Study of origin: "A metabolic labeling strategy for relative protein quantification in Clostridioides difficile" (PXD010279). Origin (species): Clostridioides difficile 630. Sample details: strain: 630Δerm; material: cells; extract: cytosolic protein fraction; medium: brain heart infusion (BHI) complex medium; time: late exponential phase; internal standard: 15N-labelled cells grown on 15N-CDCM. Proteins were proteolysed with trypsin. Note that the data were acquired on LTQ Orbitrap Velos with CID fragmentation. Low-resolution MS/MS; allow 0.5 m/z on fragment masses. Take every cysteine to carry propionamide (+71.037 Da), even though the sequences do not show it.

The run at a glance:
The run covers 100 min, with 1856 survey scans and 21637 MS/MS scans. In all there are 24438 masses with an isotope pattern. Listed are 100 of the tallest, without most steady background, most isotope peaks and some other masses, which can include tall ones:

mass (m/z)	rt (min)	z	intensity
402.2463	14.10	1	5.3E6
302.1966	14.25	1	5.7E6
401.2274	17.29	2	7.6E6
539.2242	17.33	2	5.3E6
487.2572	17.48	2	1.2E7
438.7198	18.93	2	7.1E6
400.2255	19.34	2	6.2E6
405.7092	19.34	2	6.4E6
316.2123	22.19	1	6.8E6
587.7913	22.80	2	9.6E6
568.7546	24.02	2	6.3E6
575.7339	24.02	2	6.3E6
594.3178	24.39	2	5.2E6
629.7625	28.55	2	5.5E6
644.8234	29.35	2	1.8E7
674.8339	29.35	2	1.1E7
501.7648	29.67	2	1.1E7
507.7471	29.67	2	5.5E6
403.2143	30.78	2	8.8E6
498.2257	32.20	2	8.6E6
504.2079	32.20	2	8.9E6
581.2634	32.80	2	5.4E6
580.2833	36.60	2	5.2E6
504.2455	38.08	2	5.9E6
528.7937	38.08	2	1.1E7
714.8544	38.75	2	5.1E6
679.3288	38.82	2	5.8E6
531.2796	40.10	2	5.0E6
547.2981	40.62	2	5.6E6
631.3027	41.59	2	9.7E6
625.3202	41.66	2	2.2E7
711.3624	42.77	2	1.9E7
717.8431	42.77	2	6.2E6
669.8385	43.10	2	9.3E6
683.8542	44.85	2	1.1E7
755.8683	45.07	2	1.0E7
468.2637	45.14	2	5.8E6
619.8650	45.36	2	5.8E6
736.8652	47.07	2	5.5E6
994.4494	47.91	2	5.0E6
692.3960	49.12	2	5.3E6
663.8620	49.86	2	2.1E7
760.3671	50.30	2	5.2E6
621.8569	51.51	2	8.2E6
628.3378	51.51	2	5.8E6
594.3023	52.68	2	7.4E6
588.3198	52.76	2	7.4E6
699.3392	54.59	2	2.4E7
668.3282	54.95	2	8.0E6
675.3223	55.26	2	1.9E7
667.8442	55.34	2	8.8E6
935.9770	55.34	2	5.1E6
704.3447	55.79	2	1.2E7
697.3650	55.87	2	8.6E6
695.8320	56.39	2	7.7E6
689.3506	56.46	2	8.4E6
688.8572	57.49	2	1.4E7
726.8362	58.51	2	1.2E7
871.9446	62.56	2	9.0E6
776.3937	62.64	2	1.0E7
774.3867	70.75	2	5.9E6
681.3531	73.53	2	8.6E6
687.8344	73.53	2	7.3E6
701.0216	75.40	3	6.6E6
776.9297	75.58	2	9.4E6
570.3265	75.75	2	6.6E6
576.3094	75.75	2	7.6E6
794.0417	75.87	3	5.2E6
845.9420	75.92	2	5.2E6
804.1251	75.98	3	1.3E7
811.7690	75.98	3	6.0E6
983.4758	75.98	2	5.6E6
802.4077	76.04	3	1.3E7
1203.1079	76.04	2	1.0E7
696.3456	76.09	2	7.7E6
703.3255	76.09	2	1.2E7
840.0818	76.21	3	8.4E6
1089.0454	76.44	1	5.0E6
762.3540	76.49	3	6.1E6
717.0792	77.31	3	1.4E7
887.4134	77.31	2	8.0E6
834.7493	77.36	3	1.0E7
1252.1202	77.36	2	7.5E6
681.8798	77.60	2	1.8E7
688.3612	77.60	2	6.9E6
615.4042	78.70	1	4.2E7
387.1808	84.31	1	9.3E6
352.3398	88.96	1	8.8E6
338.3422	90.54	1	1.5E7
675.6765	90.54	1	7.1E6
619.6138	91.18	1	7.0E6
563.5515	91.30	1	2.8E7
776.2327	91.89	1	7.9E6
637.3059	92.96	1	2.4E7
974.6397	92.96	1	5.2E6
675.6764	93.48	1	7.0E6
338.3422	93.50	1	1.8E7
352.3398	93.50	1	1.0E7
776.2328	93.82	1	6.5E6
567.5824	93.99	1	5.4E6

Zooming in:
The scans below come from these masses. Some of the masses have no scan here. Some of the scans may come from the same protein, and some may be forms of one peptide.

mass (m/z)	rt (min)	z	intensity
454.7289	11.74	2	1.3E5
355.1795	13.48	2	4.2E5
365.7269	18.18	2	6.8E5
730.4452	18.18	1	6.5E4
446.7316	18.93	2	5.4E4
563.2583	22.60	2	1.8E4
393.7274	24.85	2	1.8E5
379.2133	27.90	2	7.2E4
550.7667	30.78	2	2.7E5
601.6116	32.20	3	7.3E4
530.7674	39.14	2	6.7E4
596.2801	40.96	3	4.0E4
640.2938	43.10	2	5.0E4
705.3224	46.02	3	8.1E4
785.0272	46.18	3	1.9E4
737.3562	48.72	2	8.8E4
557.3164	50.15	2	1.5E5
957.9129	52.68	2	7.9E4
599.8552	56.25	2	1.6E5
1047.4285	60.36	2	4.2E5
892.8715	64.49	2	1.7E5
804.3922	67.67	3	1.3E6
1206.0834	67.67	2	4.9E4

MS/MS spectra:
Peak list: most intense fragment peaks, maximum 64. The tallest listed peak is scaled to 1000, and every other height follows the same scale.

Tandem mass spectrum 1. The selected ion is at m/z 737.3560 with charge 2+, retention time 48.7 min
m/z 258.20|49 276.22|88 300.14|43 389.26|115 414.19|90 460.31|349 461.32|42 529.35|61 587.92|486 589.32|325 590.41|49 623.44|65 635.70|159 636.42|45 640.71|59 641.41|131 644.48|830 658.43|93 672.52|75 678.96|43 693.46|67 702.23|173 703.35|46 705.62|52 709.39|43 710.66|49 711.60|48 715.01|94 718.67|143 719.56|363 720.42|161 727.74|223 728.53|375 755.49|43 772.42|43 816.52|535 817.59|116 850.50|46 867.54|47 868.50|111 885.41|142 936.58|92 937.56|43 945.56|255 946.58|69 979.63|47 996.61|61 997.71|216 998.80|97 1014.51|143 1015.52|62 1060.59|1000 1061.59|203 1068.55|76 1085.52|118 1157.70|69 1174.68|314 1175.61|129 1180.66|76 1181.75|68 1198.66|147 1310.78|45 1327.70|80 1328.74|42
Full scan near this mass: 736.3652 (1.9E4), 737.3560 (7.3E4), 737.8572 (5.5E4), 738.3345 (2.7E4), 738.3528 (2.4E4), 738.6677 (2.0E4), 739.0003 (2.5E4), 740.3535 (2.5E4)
Peak annotations: 276.22 (y2 +EK), 389.26 (y3 +L), 460.31 (y4 +A), 589.32 (y5 +E), 816.52 (y7 +NL), 945.56 (y8 +E), 1060.59 (y9 +N(deam)), 1174.68 (y10 +N), 587.92 (y10^2), 644.48 (y11^2 +L), 300.14 (b3 +ADL), 414.19 (b4 +N), 529.35 (b5 +N(deam)), 658.43 (b6 +E), 772.42 (b7 +N), 885.41 (b8 +L), 1014.51 (b9 +E), 1085.52 (b10 +A), 1198.66 (b11 +L), 1327.70 (b12 +E), 258.20 (y2-H2O), 867.54 (b8-H2O), 868.50 (b8-NH3), 996.61 (b9-H2O), 1068.55 (b10-NH3), 1180.66 (b11-H2O), 1310.78 (b12-NH3), 728.53 (precursor-H2O^2), 461.32 (y4+i), 590.41 (y5+i), 817.59 (y7+i), 946.58 (y8+i), 1015.52 (b9+i), 1061.59 (y9+i), 1175.61 (y10+i), 1181.75 (b11-H2O+i), 1328.74 (b12+i)
Candidate: ADLNN(deam)ENLEALEK
Match probability: 95%
Source protein: Formate--tetrahydrofolate ligase (fhs, Q189R2)

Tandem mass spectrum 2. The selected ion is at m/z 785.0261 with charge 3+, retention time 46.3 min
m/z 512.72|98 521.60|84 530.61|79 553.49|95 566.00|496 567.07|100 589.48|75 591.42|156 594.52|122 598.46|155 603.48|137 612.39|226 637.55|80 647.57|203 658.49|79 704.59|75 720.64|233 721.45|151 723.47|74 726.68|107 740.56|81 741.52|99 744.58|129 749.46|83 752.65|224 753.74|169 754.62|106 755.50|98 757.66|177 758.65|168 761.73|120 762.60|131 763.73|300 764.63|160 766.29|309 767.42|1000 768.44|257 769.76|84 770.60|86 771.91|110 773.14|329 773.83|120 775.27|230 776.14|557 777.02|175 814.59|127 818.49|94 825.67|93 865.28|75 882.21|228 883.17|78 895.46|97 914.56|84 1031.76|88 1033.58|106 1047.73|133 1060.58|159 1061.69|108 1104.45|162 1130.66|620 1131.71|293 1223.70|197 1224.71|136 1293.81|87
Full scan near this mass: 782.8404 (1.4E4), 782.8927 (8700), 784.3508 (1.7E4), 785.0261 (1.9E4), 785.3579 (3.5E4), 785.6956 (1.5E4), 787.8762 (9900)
Peak annotations: 591.42 (y5), 818.49 (y7 +NI), 1033.58 (y9 +SQ), 1130.66 (y10 +P), 566.00 (y10^2), 1293.81 (y11 +Y), 647.57 (y11^2), 865.28 (y15^2), 1060.58 (b11), 1223.70 (b12 +Y), 612.39 (b12^2), 825.67 (b16^2), 882.21 (b17^2 +I), 1047.73 (b20^2 +SDE), 895.46 (b10-H2O), 1061.69 (b11+i), 1131.71 (y10+i), 1224.71 (b12+i)
Candidate: AGVHSGDSTTM(ox)YPSQNISDEIK
Match probability: 90%
Source protein: Carbamoyl phosphate synthase large chain (carB1, Q181J0)

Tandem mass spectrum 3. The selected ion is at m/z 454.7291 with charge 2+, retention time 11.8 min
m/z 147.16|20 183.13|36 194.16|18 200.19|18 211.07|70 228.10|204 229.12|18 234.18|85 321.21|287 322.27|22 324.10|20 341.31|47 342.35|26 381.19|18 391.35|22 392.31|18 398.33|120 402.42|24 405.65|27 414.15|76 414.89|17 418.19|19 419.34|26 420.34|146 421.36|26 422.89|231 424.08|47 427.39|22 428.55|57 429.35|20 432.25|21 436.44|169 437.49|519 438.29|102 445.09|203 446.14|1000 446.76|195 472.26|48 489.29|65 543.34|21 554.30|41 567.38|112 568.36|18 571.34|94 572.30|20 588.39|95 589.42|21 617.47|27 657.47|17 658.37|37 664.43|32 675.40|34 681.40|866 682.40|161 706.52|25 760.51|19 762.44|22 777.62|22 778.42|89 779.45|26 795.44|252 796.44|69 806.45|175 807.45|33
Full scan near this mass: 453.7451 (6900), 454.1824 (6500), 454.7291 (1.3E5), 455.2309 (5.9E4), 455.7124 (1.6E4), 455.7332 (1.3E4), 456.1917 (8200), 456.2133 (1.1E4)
Peak annotations: 147.16 (y1 +K), 234.18 (y2 +S), 321.21 (y3 +S), 420.34 (y4 +V), 567.38 (y5 +M(ox)), 681.40 (y6 +N), 341.31 (y6^2), 795.44 (y7 +N), 398.33 (y7^2), 228.10 (b2 +LN), 489.29 (b4 +NM(ox)), 588.39 (b5 +V), 675.40 (b6 +S), 762.44 (b7 +S), 664.43 (y6-NH3), 778.42 (y7-NH3), 472.26 (b4-NH3), 571.34 (b5-NH3), 658.37 (b6-NH3), 200.19 (a2), 446.14 (precursor-H2O^2), 421.36 (y4+i), 568.36 (y5+i), 572.30 (b5-NH3+i), 589.42 (b5+i), 682.40 (y6+i), 779.45 (y7-NH3+i), 796.44 (y7+i)
Candidate: LNNM(ox)VSSK
Match probability: 99%
Source protein: Aconitate hydratase (Citrate hydro-lyase) (acnB, Q18A28)

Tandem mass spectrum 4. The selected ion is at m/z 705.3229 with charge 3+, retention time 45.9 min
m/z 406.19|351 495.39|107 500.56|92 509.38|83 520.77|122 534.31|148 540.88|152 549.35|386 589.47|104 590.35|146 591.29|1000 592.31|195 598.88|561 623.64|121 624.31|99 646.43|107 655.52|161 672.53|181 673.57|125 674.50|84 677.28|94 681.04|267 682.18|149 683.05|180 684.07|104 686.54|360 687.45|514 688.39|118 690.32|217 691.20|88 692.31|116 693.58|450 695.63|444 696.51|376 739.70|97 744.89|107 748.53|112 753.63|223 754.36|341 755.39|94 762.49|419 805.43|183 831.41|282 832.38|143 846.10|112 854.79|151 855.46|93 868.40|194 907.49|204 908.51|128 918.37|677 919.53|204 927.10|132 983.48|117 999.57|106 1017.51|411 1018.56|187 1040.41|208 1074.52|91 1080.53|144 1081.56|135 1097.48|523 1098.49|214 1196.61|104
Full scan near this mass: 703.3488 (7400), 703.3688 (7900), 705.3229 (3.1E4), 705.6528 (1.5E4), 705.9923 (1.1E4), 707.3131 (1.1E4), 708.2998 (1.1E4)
Peak annotations: 406.19 (y4), 534.31 (y5 +Q), 591.29 (y6 +G), 754.36 (y7 +Y), 868.40 (y8 +N), 983.48 (y9 +D), 1040.41 (y10 +G), 520.77 (y10^2), 1097.48 (y11 +G), 549.35 (y11^2), 1196.61 (y12 +V), 598.88 (y12^2), 655.52 (y13^2 +I), 805.43 (b8), 918.37 (b9 +I), 1017.51 (b10 +V), 509.38 (b10^2), 1074.52 (b11 +G), 681.04 (b14^2 +GDN), 762.49 (b15^2 +Y), 854.79 (b17^2 +GQ), 927.10 (b19^2 +GS), 592.31 (y6+i), 755.39 (y7+i), 919.53 (b9+i), 1018.56 (b10+i), 1098.49 (y11+i)
Candidate: AKDNN(deam)GGFIVGGDNYGQGSSR
Match probability: 80%
Other possibilities: AKDN(deam)NGGFIVGGDNYGQGSSR (15%)
The peaks do not settle the modification site.
Source protein: Aconitate hydratase (Citrate hydro-lyase) (acnB, Q18A28)

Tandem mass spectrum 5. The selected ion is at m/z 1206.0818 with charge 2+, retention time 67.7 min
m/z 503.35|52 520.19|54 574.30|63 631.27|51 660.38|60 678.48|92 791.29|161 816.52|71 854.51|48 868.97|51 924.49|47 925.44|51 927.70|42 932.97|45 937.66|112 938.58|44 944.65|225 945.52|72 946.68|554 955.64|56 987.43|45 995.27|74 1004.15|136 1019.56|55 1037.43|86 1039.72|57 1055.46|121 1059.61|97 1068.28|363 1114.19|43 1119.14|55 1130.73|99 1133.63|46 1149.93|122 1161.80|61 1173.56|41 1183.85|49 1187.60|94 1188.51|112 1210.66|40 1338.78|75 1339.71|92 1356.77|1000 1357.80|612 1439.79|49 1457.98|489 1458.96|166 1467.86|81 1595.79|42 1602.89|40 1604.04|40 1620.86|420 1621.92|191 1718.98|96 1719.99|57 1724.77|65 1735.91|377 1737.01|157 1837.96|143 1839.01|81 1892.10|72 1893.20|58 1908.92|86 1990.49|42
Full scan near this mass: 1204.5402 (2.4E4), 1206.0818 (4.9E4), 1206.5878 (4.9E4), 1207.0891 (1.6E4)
Peak annotations: 503.35 (y4), 574.30 (y5 +A), 816.52 (y7 +EI), 944.65 (y8 +K), 1059.61 (y9 +D), 1130.73 (y10 +A), 1356.77 (y12 +PE), 1457.98 (y13 +T), 1620.86 (y14 +Y), 1735.91 (y15 +D), 946.68 (y17^2 +GV), 1004.15 (y18^2 +D), 1039.72 (y19^2 +A), 1068.28 (y20^2 +G), 1149.93 (y21^2 +Y), 520.19 (b5), 791.29 (b8 +GVD), 1055.46 (b10 +YT), 1467.86 (b14), 1595.79 (b15 +K), 1724.77 (b16 +E), 1837.96 (b17 +I), 1908.92 (b18 +A), 927.70 (y8-NH3), 1338.78 (y12-H2O), 1339.71 (y12-NH3), 1602.89 (y14-H2O), 937.66 (y17-H2O^2), 1037.43 (b10-H2O), 945.52 (y8+i), 1357.80 (y12+i), 1458.96 (y13+i), 1604.04 (y14-H2O+i), 1621.92 (y14+i), 1737.01 (y15+i), 1839.01 (b17+i)
Candidate: IYGADGVDYTPEADKEIANLEK
Match probability: 99%
Source protein: Formate--tetrahydrofolate ligase (fhs, Q189R2)

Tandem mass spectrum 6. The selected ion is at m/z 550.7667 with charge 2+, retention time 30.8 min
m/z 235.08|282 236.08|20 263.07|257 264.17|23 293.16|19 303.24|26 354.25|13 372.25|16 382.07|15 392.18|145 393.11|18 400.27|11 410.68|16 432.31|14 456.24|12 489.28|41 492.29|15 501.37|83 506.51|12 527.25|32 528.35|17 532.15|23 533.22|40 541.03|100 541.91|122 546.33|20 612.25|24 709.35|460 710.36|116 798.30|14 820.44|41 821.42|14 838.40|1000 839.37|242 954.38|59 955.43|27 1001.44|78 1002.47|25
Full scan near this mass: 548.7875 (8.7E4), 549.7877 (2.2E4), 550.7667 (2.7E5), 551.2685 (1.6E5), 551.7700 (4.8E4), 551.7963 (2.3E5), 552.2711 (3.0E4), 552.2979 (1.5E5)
Peak annotations: 303.24 (y3 +GVK), 489.28 (y5 +GE), 709.35 (y7 +YG), 838.40 (y8 +E), 1001.44 (y9 +Y), 501.37 (y9^2), 263.07 (b2 +VY), 392.18 (b3 +E), 612.25 (b5 +YG), 798.30 (b7 +GE), 954.38 (b9 +GV), 820.44 (y8-H2O), 235.08 (a2), 527.25 (a4), 541.91 (precursor-H2O^2), 393.11 (b3+i), 710.36 (y7+i), 839.37 (y8+i), 955.43 (b9+i), 1002.47 (y9+i)
Candidate: VYEYGGEGVK
Match probability: 99%
Source protein: Aconitate hydratase (Citrate hydro-lyase) (acnB, Q18A28)

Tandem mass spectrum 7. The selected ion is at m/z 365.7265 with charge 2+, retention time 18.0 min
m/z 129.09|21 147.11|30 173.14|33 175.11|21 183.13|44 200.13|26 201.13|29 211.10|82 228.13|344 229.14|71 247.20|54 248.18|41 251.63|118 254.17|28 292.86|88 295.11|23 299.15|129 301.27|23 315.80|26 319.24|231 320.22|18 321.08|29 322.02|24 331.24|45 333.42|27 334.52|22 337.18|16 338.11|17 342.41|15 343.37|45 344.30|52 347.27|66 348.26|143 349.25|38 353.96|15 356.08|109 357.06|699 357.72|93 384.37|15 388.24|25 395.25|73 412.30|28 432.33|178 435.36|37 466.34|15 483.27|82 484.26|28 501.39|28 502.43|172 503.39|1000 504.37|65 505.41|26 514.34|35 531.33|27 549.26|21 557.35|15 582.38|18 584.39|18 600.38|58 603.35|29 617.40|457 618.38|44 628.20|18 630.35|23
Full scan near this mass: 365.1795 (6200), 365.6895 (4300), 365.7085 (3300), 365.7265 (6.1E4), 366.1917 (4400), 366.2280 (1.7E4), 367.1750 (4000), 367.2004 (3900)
Peak annotations: 147.11 (y1 +K), 248.18 (y2 +T), 319.24 (y3 +A), 432.33 (y4 +I), 503.39 (y5 +A), 617.40 (y6 +N), 228.13 (b2 +IN), 299.15 (b3 +A), 412.30 (b4 +I), 483.27 (b5 +A), 584.39 (b6 +T), 301.27 (y3-H2O), 600.38 (y6-NH3), 211.10 (b2-NH3), 395.25 (b4-NH3), 200.13 (a2), 357.06 (precursor-H2O^2), 484.26 (b5+i), 504.37 (y5+i), 618.38 (y6+i)
Candidate: INAIATK
Match probability: 99%
Source protein: Formate--tetrahydrofolate ligase (fhs, Q189R2)

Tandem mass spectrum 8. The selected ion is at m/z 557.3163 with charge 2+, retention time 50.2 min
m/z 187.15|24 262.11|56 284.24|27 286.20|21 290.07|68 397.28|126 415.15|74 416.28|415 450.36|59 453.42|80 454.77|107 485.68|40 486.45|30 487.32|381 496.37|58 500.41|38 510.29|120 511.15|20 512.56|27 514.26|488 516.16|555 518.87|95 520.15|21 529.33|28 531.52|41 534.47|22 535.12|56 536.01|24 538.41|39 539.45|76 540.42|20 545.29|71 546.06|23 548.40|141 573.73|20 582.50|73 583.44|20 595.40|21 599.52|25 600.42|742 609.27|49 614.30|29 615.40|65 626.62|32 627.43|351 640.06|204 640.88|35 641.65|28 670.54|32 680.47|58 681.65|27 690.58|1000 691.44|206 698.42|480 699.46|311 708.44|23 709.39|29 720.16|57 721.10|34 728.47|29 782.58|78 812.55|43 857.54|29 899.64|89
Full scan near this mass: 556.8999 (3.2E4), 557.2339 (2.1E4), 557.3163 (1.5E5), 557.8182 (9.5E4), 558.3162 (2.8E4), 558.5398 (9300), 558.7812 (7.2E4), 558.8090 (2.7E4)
Peak annotations: 262.11 (y2 +SR), 416.28 (y4 +PG), 487.32 (y5 +A), 600.42 (y6 +I), 699.46 (y7 +V), 812.55 (y8 +L), 899.64 (y9 +S), 450.36 (y9^2), 514.26 (b5), 627.43 (b6 +I), 698.42 (b7 +A), 284.24 (b3-H2O), 397.28 (b4-H2O), 496.37 (b5-H2O), 680.47 (b7-H2O), 187.15 (a2), 548.40 (precursor-H2O^2), 681.65 (b7-H2O+i)
Candidate: DVSLVIAPGSR
Match probability: 99%
Source protein: Aconitate hydratase (Citrate hydro-lyase) (acnB, Q18A28)

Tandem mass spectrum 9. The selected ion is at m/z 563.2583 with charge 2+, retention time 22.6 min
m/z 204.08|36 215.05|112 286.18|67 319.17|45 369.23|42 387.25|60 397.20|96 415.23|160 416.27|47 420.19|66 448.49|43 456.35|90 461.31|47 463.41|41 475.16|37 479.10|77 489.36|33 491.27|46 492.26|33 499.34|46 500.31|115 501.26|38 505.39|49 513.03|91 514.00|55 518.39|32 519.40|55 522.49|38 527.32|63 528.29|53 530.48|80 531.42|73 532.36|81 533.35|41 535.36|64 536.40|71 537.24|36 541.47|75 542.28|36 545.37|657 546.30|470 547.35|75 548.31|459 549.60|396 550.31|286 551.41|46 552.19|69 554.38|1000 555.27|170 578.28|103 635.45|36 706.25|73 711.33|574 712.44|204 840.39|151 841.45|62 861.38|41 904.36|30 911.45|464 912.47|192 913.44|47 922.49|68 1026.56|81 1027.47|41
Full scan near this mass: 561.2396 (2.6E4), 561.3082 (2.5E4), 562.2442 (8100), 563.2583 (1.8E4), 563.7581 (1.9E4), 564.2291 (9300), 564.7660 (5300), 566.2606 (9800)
Peak annotations: 204.08 (y2 +GK), 319.17 (y3 +D), 420.19 (y4 +T), 491.27 (y5 +A), 548.31 (y6 +G), 711.33 (y7 +Y), 840.39 (y8 +E), 911.45 (y9 +A), 456.35 (y9^2), 1026.56 (y10 +D), 215.05 (b2 +VD), 286.18 (b3 +A), 415.23 (b4 +E), 578.28 (b5 +Y), 706.25 (b7 +GA), 922.49 (b9 +TD), 397.20 (b4-H2O), 904.36 (b9-H2O), 387.25 (a4), 550.31 (a5), 554.38 (precursor-H2O^2), 416.27 (b4+i), 712.44 (y7+i), 841.45 (y8+i), 912.47 (y9+i), 1027.47 (y10+i)
Candidate: VDAEYGATDGK
Match probability: 99%
Source protein: Rubrerythrin (CD630_15240, Q18C45)

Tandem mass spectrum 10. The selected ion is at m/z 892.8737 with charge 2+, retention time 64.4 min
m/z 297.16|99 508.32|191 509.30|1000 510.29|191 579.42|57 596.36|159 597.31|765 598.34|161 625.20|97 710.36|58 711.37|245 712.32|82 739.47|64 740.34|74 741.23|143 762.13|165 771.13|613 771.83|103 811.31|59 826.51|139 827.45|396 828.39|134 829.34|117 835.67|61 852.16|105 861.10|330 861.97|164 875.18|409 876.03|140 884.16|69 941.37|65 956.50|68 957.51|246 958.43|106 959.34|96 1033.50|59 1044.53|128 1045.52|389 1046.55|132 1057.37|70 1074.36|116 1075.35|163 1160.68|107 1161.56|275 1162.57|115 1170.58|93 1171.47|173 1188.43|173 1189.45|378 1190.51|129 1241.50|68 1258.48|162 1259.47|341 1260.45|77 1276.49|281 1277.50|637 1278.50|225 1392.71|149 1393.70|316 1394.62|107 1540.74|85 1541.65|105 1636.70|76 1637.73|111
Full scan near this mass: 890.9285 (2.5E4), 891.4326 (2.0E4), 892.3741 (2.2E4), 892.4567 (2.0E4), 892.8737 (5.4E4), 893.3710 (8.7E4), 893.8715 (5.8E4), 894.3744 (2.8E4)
Peak annotations: none
Candidate: no confident match

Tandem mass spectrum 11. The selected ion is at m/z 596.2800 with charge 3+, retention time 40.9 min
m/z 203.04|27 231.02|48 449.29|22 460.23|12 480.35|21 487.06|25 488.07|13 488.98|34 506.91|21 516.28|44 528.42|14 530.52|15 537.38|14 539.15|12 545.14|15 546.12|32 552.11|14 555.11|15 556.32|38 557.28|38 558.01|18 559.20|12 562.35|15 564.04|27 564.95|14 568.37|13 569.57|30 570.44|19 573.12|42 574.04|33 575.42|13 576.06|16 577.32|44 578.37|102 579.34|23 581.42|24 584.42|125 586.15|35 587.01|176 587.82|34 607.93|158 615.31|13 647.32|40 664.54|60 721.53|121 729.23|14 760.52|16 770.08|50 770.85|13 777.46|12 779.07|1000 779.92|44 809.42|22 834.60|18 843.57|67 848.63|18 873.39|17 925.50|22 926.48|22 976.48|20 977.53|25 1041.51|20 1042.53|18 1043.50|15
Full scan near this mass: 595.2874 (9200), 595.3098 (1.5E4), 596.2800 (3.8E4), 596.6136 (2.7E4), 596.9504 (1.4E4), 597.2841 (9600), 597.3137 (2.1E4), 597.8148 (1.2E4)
Peak annotations: 516.28 (y5), 647.32 (y6 +M), 449.29 (y8^2 +HI), 506.91 (y9^2 +D), 557.28 (y10^2 +T), 607.93 (y11^2 +T), 664.54 (y12^2 +I), 721.53 (y13^2 +N), 779.07 (y14^2 +D), 843.57 (y15^2 +E), 231.02 (b2 +TE), 573.12 (b5 +DNI), 203.04 (a2)
Candidate: TEDNITTDHIMPSNAK
Match probability: 99%
Source protein: Aconitate hydratase (Citrate hydro-lyase) (acnB, Q18A28)

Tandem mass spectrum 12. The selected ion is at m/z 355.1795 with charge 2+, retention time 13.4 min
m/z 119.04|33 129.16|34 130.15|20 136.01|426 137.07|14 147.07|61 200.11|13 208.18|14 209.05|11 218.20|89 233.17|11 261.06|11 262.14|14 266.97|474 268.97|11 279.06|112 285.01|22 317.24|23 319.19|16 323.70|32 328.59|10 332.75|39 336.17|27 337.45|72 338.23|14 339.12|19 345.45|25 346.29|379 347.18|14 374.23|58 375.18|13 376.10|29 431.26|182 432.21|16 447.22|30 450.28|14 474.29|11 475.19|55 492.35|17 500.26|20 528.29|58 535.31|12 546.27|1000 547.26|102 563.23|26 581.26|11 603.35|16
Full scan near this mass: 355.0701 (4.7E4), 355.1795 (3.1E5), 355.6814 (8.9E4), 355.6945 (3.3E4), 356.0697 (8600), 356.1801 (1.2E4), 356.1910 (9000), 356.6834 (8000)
Peak annotations: 147.07 (y1 +K), 218.20 (y2 +A), 317.24 (y3 +V), 374.23 (y4 +G), 431.26 (y5 +G), 546.27 (y6 +N(deam)), 279.06 (b2 +YN(deam)), 336.17 (b3 +G), 563.23 (b6 +GVA), 129.16 (y1-H2O), 528.29 (y6-H2O), 376.10 (b4-NH3), 475.19 (b5-NH3), 346.29 (precursor-H2O^2), 432.21 (y5+i), 547.26 (y6+i)
Candidate: YN(deam)GGVAK
Match probability: 99%
Source protein: Formate--tetrahydrofolate ligase (fhs, Q189R2)

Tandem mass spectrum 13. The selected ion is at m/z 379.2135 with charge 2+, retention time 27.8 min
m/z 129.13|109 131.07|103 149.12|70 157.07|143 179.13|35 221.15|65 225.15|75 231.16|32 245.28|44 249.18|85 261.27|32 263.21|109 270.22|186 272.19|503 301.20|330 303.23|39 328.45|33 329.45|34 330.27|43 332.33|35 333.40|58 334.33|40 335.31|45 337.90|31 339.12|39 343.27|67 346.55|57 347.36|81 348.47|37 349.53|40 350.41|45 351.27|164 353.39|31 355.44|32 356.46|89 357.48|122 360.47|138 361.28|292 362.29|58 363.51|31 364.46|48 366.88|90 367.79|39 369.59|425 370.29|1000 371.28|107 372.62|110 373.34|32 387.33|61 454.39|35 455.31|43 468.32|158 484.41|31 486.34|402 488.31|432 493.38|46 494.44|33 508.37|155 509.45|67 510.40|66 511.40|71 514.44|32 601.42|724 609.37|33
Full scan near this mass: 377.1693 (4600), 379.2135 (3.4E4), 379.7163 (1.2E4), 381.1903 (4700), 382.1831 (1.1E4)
Peak annotations: 272.19 (y2 +PR), 387.33 (y3 +D), 488.31 (y4 +T), 601.42 (y5 +L), 301.20 (y5^2), 157.07 (b2 +GV), 270.22 (b3 +L), 486.34 (b5 +TD), 468.32 (b5-H2O), 129.13 (a2), 370.29 (precursor-H2O^2)
Candidate: GVLTDPR
Match probability: 98%
Source protein: Aconitate hydratase (Citrate hydro-lyase) (acnB, Q18A28)

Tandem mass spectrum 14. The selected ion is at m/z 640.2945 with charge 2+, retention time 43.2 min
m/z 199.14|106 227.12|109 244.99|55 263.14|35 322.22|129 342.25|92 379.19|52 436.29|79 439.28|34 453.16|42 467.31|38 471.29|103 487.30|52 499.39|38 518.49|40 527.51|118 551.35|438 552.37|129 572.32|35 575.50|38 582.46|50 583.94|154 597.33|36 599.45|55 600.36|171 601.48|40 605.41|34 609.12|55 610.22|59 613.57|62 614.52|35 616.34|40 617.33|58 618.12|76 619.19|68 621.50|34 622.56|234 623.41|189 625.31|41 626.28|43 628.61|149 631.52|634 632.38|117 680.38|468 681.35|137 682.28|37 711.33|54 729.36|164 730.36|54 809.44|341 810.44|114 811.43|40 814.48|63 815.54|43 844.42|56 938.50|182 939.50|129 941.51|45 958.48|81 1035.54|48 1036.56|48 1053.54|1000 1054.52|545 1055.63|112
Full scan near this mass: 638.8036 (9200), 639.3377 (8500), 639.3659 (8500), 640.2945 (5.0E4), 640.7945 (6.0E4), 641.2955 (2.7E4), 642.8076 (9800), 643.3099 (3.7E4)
Peak annotations: 322.22 (y2 +FR), 436.29 (y3 +N), 551.35 (y4 +N(deam)), 680.38 (y5 +E), 809.44 (y6 +E), 938.50 (y7 +E), 1053.54 (y8 +D), 527.51 (y8^2), 583.94 (y9^2 +L), 227.12 (b2 +LL), 342.25 (b3 +D), 471.29 (b4 +E), 600.36 (b5 +E), 729.36 (b6 +E), 844.42 (b7 +N(deam)), 958.48 (b8 +N), 1035.54 (y8-H2O), 582.46 (b5-H2O), 711.33 (b6-H2O), 941.51 (b8-NH3), 199.14 (a2), 572.32 (a5), 631.52 (precursor-H2O^2), 552.37 (y4+i), 601.48 (b5+i), 681.35 (y5+i), 730.36 (b6+i), 810.44 (y6+i), 939.50 (y7+i), 1054.52 (y8+i)
Candidate: LLDEEEN(deam)NFR
Match probability: 90%
Other possibilities: LLDEEENN(deam)FR (10%)
The peaks do not settle the modification site.
Source protein: Formate--tetrahydrofolate ligase (fhs, Q189R2)

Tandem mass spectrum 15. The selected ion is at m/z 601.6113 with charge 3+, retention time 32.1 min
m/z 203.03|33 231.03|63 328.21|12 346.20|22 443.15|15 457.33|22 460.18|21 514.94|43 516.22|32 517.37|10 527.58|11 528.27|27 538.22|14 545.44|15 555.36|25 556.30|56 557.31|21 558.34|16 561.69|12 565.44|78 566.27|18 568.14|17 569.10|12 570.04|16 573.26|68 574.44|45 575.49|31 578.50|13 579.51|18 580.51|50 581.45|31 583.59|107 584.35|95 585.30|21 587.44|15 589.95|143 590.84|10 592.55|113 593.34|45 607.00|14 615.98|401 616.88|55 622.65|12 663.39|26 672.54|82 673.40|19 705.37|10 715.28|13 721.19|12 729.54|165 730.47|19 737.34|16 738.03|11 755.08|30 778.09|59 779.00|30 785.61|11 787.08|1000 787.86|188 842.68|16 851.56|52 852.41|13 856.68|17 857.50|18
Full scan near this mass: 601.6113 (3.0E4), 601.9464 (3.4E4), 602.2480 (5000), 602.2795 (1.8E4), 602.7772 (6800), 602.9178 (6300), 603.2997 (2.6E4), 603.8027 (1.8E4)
Relative to scan 11, the neutral mass is about 15.99 Da heavier. The peaks in common include scan 11's b2, b5 and y5. Shifted by that mass, divided by the ion's charge: scan 11's y8^2 to 457.33, y9^2 to 514.94, y10^2 to 565.44, y11^2 to 615.98, y12^2 to 672.54.
Peak annotations: 516.22 (y5), 457.33 (y8^2 +HIM(ox)), 514.94 (y9^2 +D), 565.44 (y10^2 +T), 615.98 (y11^2 +T), 672.54 (y12^2 +I), 729.54 (y13^2 +N), 787.08 (y14^2 +D), 851.56 (y15^2 +E), 231.03 (b2 +TE), 346.20 (b3 +D), 460.18 (b4 +N), 573.26 (b5 +I), 203.03 (a2), 517.37 (y5+i)
Candidate: TEDNITTDHIM(ox)PSNAK
Match probability: 99%
Source protein: Aconitate hydratase (Citrate hydro-lyase) (acnB, Q18A28)

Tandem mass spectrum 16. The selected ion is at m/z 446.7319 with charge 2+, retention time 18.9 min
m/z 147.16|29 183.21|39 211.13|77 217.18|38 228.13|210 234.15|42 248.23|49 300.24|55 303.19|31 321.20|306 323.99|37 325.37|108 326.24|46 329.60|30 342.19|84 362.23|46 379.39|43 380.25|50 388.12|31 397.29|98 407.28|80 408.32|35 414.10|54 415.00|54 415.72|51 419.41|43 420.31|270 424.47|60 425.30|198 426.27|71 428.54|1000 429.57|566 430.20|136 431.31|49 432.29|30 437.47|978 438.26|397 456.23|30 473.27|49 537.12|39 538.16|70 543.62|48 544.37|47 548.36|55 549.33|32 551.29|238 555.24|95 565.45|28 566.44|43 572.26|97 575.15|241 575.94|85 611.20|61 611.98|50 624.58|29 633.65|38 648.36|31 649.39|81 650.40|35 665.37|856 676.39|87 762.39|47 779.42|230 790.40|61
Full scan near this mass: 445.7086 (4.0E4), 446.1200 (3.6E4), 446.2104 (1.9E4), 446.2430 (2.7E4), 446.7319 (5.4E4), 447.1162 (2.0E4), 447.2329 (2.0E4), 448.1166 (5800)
Against scan 3, this peptide measures about 15.99 Da lighter. The peaks in common include scan 3's b2, y1, y2, y3 and y4. Shifted by that mass: that scan's b4 to 473.27, b5 to 572.26, y5 to 551.29, y6 to 665.37, y7 to 779.42.
Peak annotations: 147.16 (y1 +K), 234.15 (y2 +S), 321.20 (y3 +S), 420.31 (y4 +V), 551.29 (y5 +M), 665.37 (y6 +N), 779.42 (y7 +N), 228.13 (b2 +LN), 342.19 (b3 +N), 473.27 (b4 +M), 572.26 (b5 +V), 217.18 (y2-NH3), 303.19 (y3-H2O), 648.36 (y6-NH3), 762.39 (y7-NH3), 211.13 (b2-NH3), 456.23 (b4-NH3), 555.24 (b5-NH3), 437.47 (precursor-H2O^2)
Candidate: LNNMVSSK
Match probability: 99%
Source protein: Aconitate hydratase (Citrate hydro-lyase) (acnB, Q18A28)

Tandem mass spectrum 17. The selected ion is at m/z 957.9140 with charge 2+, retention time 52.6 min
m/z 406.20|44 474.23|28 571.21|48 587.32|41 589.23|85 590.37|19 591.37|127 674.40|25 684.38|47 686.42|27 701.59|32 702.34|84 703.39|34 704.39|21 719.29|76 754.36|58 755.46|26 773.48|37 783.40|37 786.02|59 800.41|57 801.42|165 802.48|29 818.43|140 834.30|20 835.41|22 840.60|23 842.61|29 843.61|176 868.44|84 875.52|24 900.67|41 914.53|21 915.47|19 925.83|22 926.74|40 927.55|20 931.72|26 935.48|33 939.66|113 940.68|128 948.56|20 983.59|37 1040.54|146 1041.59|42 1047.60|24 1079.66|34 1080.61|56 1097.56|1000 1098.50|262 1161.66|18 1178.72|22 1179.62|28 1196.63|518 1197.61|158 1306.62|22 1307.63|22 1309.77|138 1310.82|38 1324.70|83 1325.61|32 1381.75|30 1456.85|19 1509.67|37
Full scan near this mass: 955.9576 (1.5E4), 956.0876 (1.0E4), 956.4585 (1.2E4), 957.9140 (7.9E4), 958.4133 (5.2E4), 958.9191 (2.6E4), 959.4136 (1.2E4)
Peak annotations: 406.20 (y4), 591.37 (y6 +GQ), 754.36 (y7 +Y), 868.44 (y8 +N), 983.59 (y9 +D), 1040.54 (y10 +G), 1097.56 (y11 +G), 1196.63 (y12 +V), 1309.77 (y13 +I), 786.02 (y16^2 +GGF), 843.61 (y17^2 +N(deam)), 900.67 (y18^2 +N), 719.29 (b7), 818.43 (b8 +V), 875.52 (b9 +G), 1047.60 (b11 +GD), 1161.66 (b12 +N), 1324.70 (b13 +Y), 1381.75 (b14 +G), 1509.67 (b15 +Q), 1079.66 (y11-H2O), 1178.72 (y12-H2O), 1179.62 (y12-NH3), 589.23 (b6-NH3), 702.34 (b7-NH3), 800.41 (b8-H2O), 801.42 (b8-NH3), 914.53 (b10-H2O), 1306.62 (b13-H2O), 1307.63 (b13-NH3), 590.37 (b6-NH3+i), 703.39 (b7-NH3+i), 755.46 (y7+i), 802.48 (b8-NH3+i), 1041.59 (y10+i), 1098.50 (y11+i), 1197.61 (y12+i), 1310.82 (y13+i), 1325.61 (b13+i)
Candidate: DNN(deam)GGFIVGGDNYGQGSSR
Match probability: 80%
Other possibilities: DN(deam)NGGFIVGGDNYGQGSSR (15%)
The peaks do not settle the modification site.
Source protein: Aconitate hydratase (Citrate hydro-lyase) (acnB, Q18A28)

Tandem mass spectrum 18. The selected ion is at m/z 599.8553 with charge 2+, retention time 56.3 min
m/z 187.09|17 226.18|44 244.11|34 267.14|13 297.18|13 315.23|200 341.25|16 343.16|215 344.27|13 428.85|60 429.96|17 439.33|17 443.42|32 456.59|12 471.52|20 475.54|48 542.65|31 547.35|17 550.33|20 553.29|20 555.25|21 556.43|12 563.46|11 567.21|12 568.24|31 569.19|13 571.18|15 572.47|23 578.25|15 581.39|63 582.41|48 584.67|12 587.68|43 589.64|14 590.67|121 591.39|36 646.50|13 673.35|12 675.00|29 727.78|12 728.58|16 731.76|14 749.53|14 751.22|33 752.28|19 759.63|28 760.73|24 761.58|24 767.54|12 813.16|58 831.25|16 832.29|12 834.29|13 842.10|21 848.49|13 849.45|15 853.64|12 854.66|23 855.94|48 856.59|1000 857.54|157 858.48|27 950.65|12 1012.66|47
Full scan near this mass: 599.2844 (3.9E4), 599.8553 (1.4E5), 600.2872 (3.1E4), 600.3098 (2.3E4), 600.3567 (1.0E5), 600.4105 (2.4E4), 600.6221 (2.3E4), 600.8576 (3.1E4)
Peak annotations: 759.63 (y7), 856.59 (y8 +P), 428.85 (y8^2), 1012.66 (y10 +GV), 244.11 (b3 +VSG), 343.16 (b4 +V), 553.29 (b6 +PI), 226.18 (b3-H2O), 315.23 (a4), 590.67 (precursor-H2O^2), 857.54 (y8+i)
Candidate: VSGVPIVDLATK
Match probability: 99%
Source protein: Carbamoyl phosphate synthase large chain (carB1, Q181J0)

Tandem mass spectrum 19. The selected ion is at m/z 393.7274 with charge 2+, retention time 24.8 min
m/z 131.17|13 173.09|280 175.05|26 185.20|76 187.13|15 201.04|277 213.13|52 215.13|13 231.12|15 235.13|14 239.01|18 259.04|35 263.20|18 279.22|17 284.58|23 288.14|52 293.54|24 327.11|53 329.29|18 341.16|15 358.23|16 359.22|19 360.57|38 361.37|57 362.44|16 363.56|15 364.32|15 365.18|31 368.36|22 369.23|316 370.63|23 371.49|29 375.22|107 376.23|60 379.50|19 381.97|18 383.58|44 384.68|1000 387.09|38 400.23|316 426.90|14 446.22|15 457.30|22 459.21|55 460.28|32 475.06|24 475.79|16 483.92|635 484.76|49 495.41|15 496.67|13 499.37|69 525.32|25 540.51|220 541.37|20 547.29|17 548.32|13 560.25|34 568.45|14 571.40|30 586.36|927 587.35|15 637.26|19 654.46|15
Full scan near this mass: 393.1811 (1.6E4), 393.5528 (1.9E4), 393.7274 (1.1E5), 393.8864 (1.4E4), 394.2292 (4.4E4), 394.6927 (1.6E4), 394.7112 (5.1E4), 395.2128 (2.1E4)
Peak annotations: 175.05 (y1 +R), 400.23 (y3 +PQ), 499.37 (y4 +V), 586.36 (y5 +S), 201.04 (b2 +SL), 288.14 (b3 +S), 387.09 (b4 +V), 369.23 (b4-H2O), 173.09 (a2), 384.68 (precursor-H2O^2), 587.35 (y5+i)
Candidate: SLSVPQR
Match probability: 95%
Source protein: Aconitate hydratase (Citrate hydro-lyase) (acnB, Q18A28)

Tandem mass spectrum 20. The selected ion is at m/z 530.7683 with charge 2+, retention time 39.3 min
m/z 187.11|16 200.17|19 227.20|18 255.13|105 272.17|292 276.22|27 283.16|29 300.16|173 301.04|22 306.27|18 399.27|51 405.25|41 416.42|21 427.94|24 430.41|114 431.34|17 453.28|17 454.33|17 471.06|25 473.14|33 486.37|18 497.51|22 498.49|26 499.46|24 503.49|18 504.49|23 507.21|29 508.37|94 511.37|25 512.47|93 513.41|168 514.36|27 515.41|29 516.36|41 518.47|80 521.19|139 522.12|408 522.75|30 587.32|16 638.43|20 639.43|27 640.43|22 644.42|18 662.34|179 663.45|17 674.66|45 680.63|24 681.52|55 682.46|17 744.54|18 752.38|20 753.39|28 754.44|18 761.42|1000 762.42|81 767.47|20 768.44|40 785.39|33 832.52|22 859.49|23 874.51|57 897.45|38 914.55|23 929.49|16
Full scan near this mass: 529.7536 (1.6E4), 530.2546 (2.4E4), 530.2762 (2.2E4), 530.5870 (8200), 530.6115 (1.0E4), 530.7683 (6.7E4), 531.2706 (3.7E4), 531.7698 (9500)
Peak annotations: 276.22 (y2 +EK), 405.25 (y3 +E), 662.34 (y5 +EQ), 761.42 (y6 +V), 874.51 (y7 +I), 300.16 (b2 +WI), 399.27 (b3 +V), 785.39 (b6 +EQE), 914.55 (b7 +E), 516.36 (y4-NH3), 639.43 (b5-NH3), 767.47 (b6-H2O), 768.44 (b6-NH3), 897.45 (b7-NH3), 272.17 (a2), 522.12 (precursor-H2O^2), 663.45 (y5+i), 762.42 (y6+i)
Candidate: WIVEQEEK
Match probability: 99%
Source protein: Carbamoyl phosphate synthase large chain (carB1, Q181J0)

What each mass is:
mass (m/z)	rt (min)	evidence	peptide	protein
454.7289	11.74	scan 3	LNNM(ox)VSSK	acnB
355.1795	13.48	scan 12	YN(deam)GGVAK	fhs
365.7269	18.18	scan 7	INAIATK	fhs
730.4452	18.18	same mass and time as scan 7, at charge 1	INAIATK	fhs
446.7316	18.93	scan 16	LNNMVSSK	acnB
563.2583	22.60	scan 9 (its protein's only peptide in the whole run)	VDAEYGATDGK	Rubrerythrin (Q18C45) (rests on one peptide)
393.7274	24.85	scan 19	SLSVPQR	acnB
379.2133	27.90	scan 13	GVLTDPR	acnB
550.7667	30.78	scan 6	VYEYGGEGVK	acnB
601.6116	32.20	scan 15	TEDNITTDHIM(ox)PSNAK	acnB
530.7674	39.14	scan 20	WIVEQEEK	carB1
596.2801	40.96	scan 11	TEDNITTDHIMPSNAK	acnB
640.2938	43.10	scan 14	LLDEEEN(deam)NFR (site uncertain)	fhs
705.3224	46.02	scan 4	AKDNN(deam)GGFIVGGDNYGQGSSR (site uncertain)	acnB
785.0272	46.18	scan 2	AGVHSGDSTTM(ox)YPSQNISDEIK	carB1
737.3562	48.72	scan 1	ADLNN(deam)ENLEALEK	fhs
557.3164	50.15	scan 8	DVSLVIAPGSR	acnB
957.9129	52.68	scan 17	DNN(deam)GGFIVGGDNYGQGSSR (site uncertain)	acnB
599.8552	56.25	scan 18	VSGVPIVDLATK	carB1
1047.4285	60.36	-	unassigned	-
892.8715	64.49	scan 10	unassigned	-
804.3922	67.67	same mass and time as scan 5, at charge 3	IYGADGVDYTPEADKEIANLEK	fhs
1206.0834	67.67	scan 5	IYGADGVDYTPEADKEIANLEK	fhs

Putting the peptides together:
- Scans 1, 5, 7, 12 and 14: 5 peptides of Formate--tetrahydrofolate ligase (fhs, Q189R2). These scans cover residues 337-356, 428-437 and 450-478 of its 558 residues.
- Scans 2, 18 and 20: 3 peptides of Carbamoyl phosphate synthase large chain (carB1, Q181J0). These scans cover residues 464-471, 779-800 and 850-861 of its 1068 residues.
- Scans 3, 4, 6, 8, 11, 13, 15, 16, 17 and 19: 8 peptides of Aconitate hydratase (Citrate hydro-lyase) (acnB, Q18A28). These scans cover residues 165-172, 191-207, 320-330, 407-413, 473-488 and 515-535 of its 641 residues.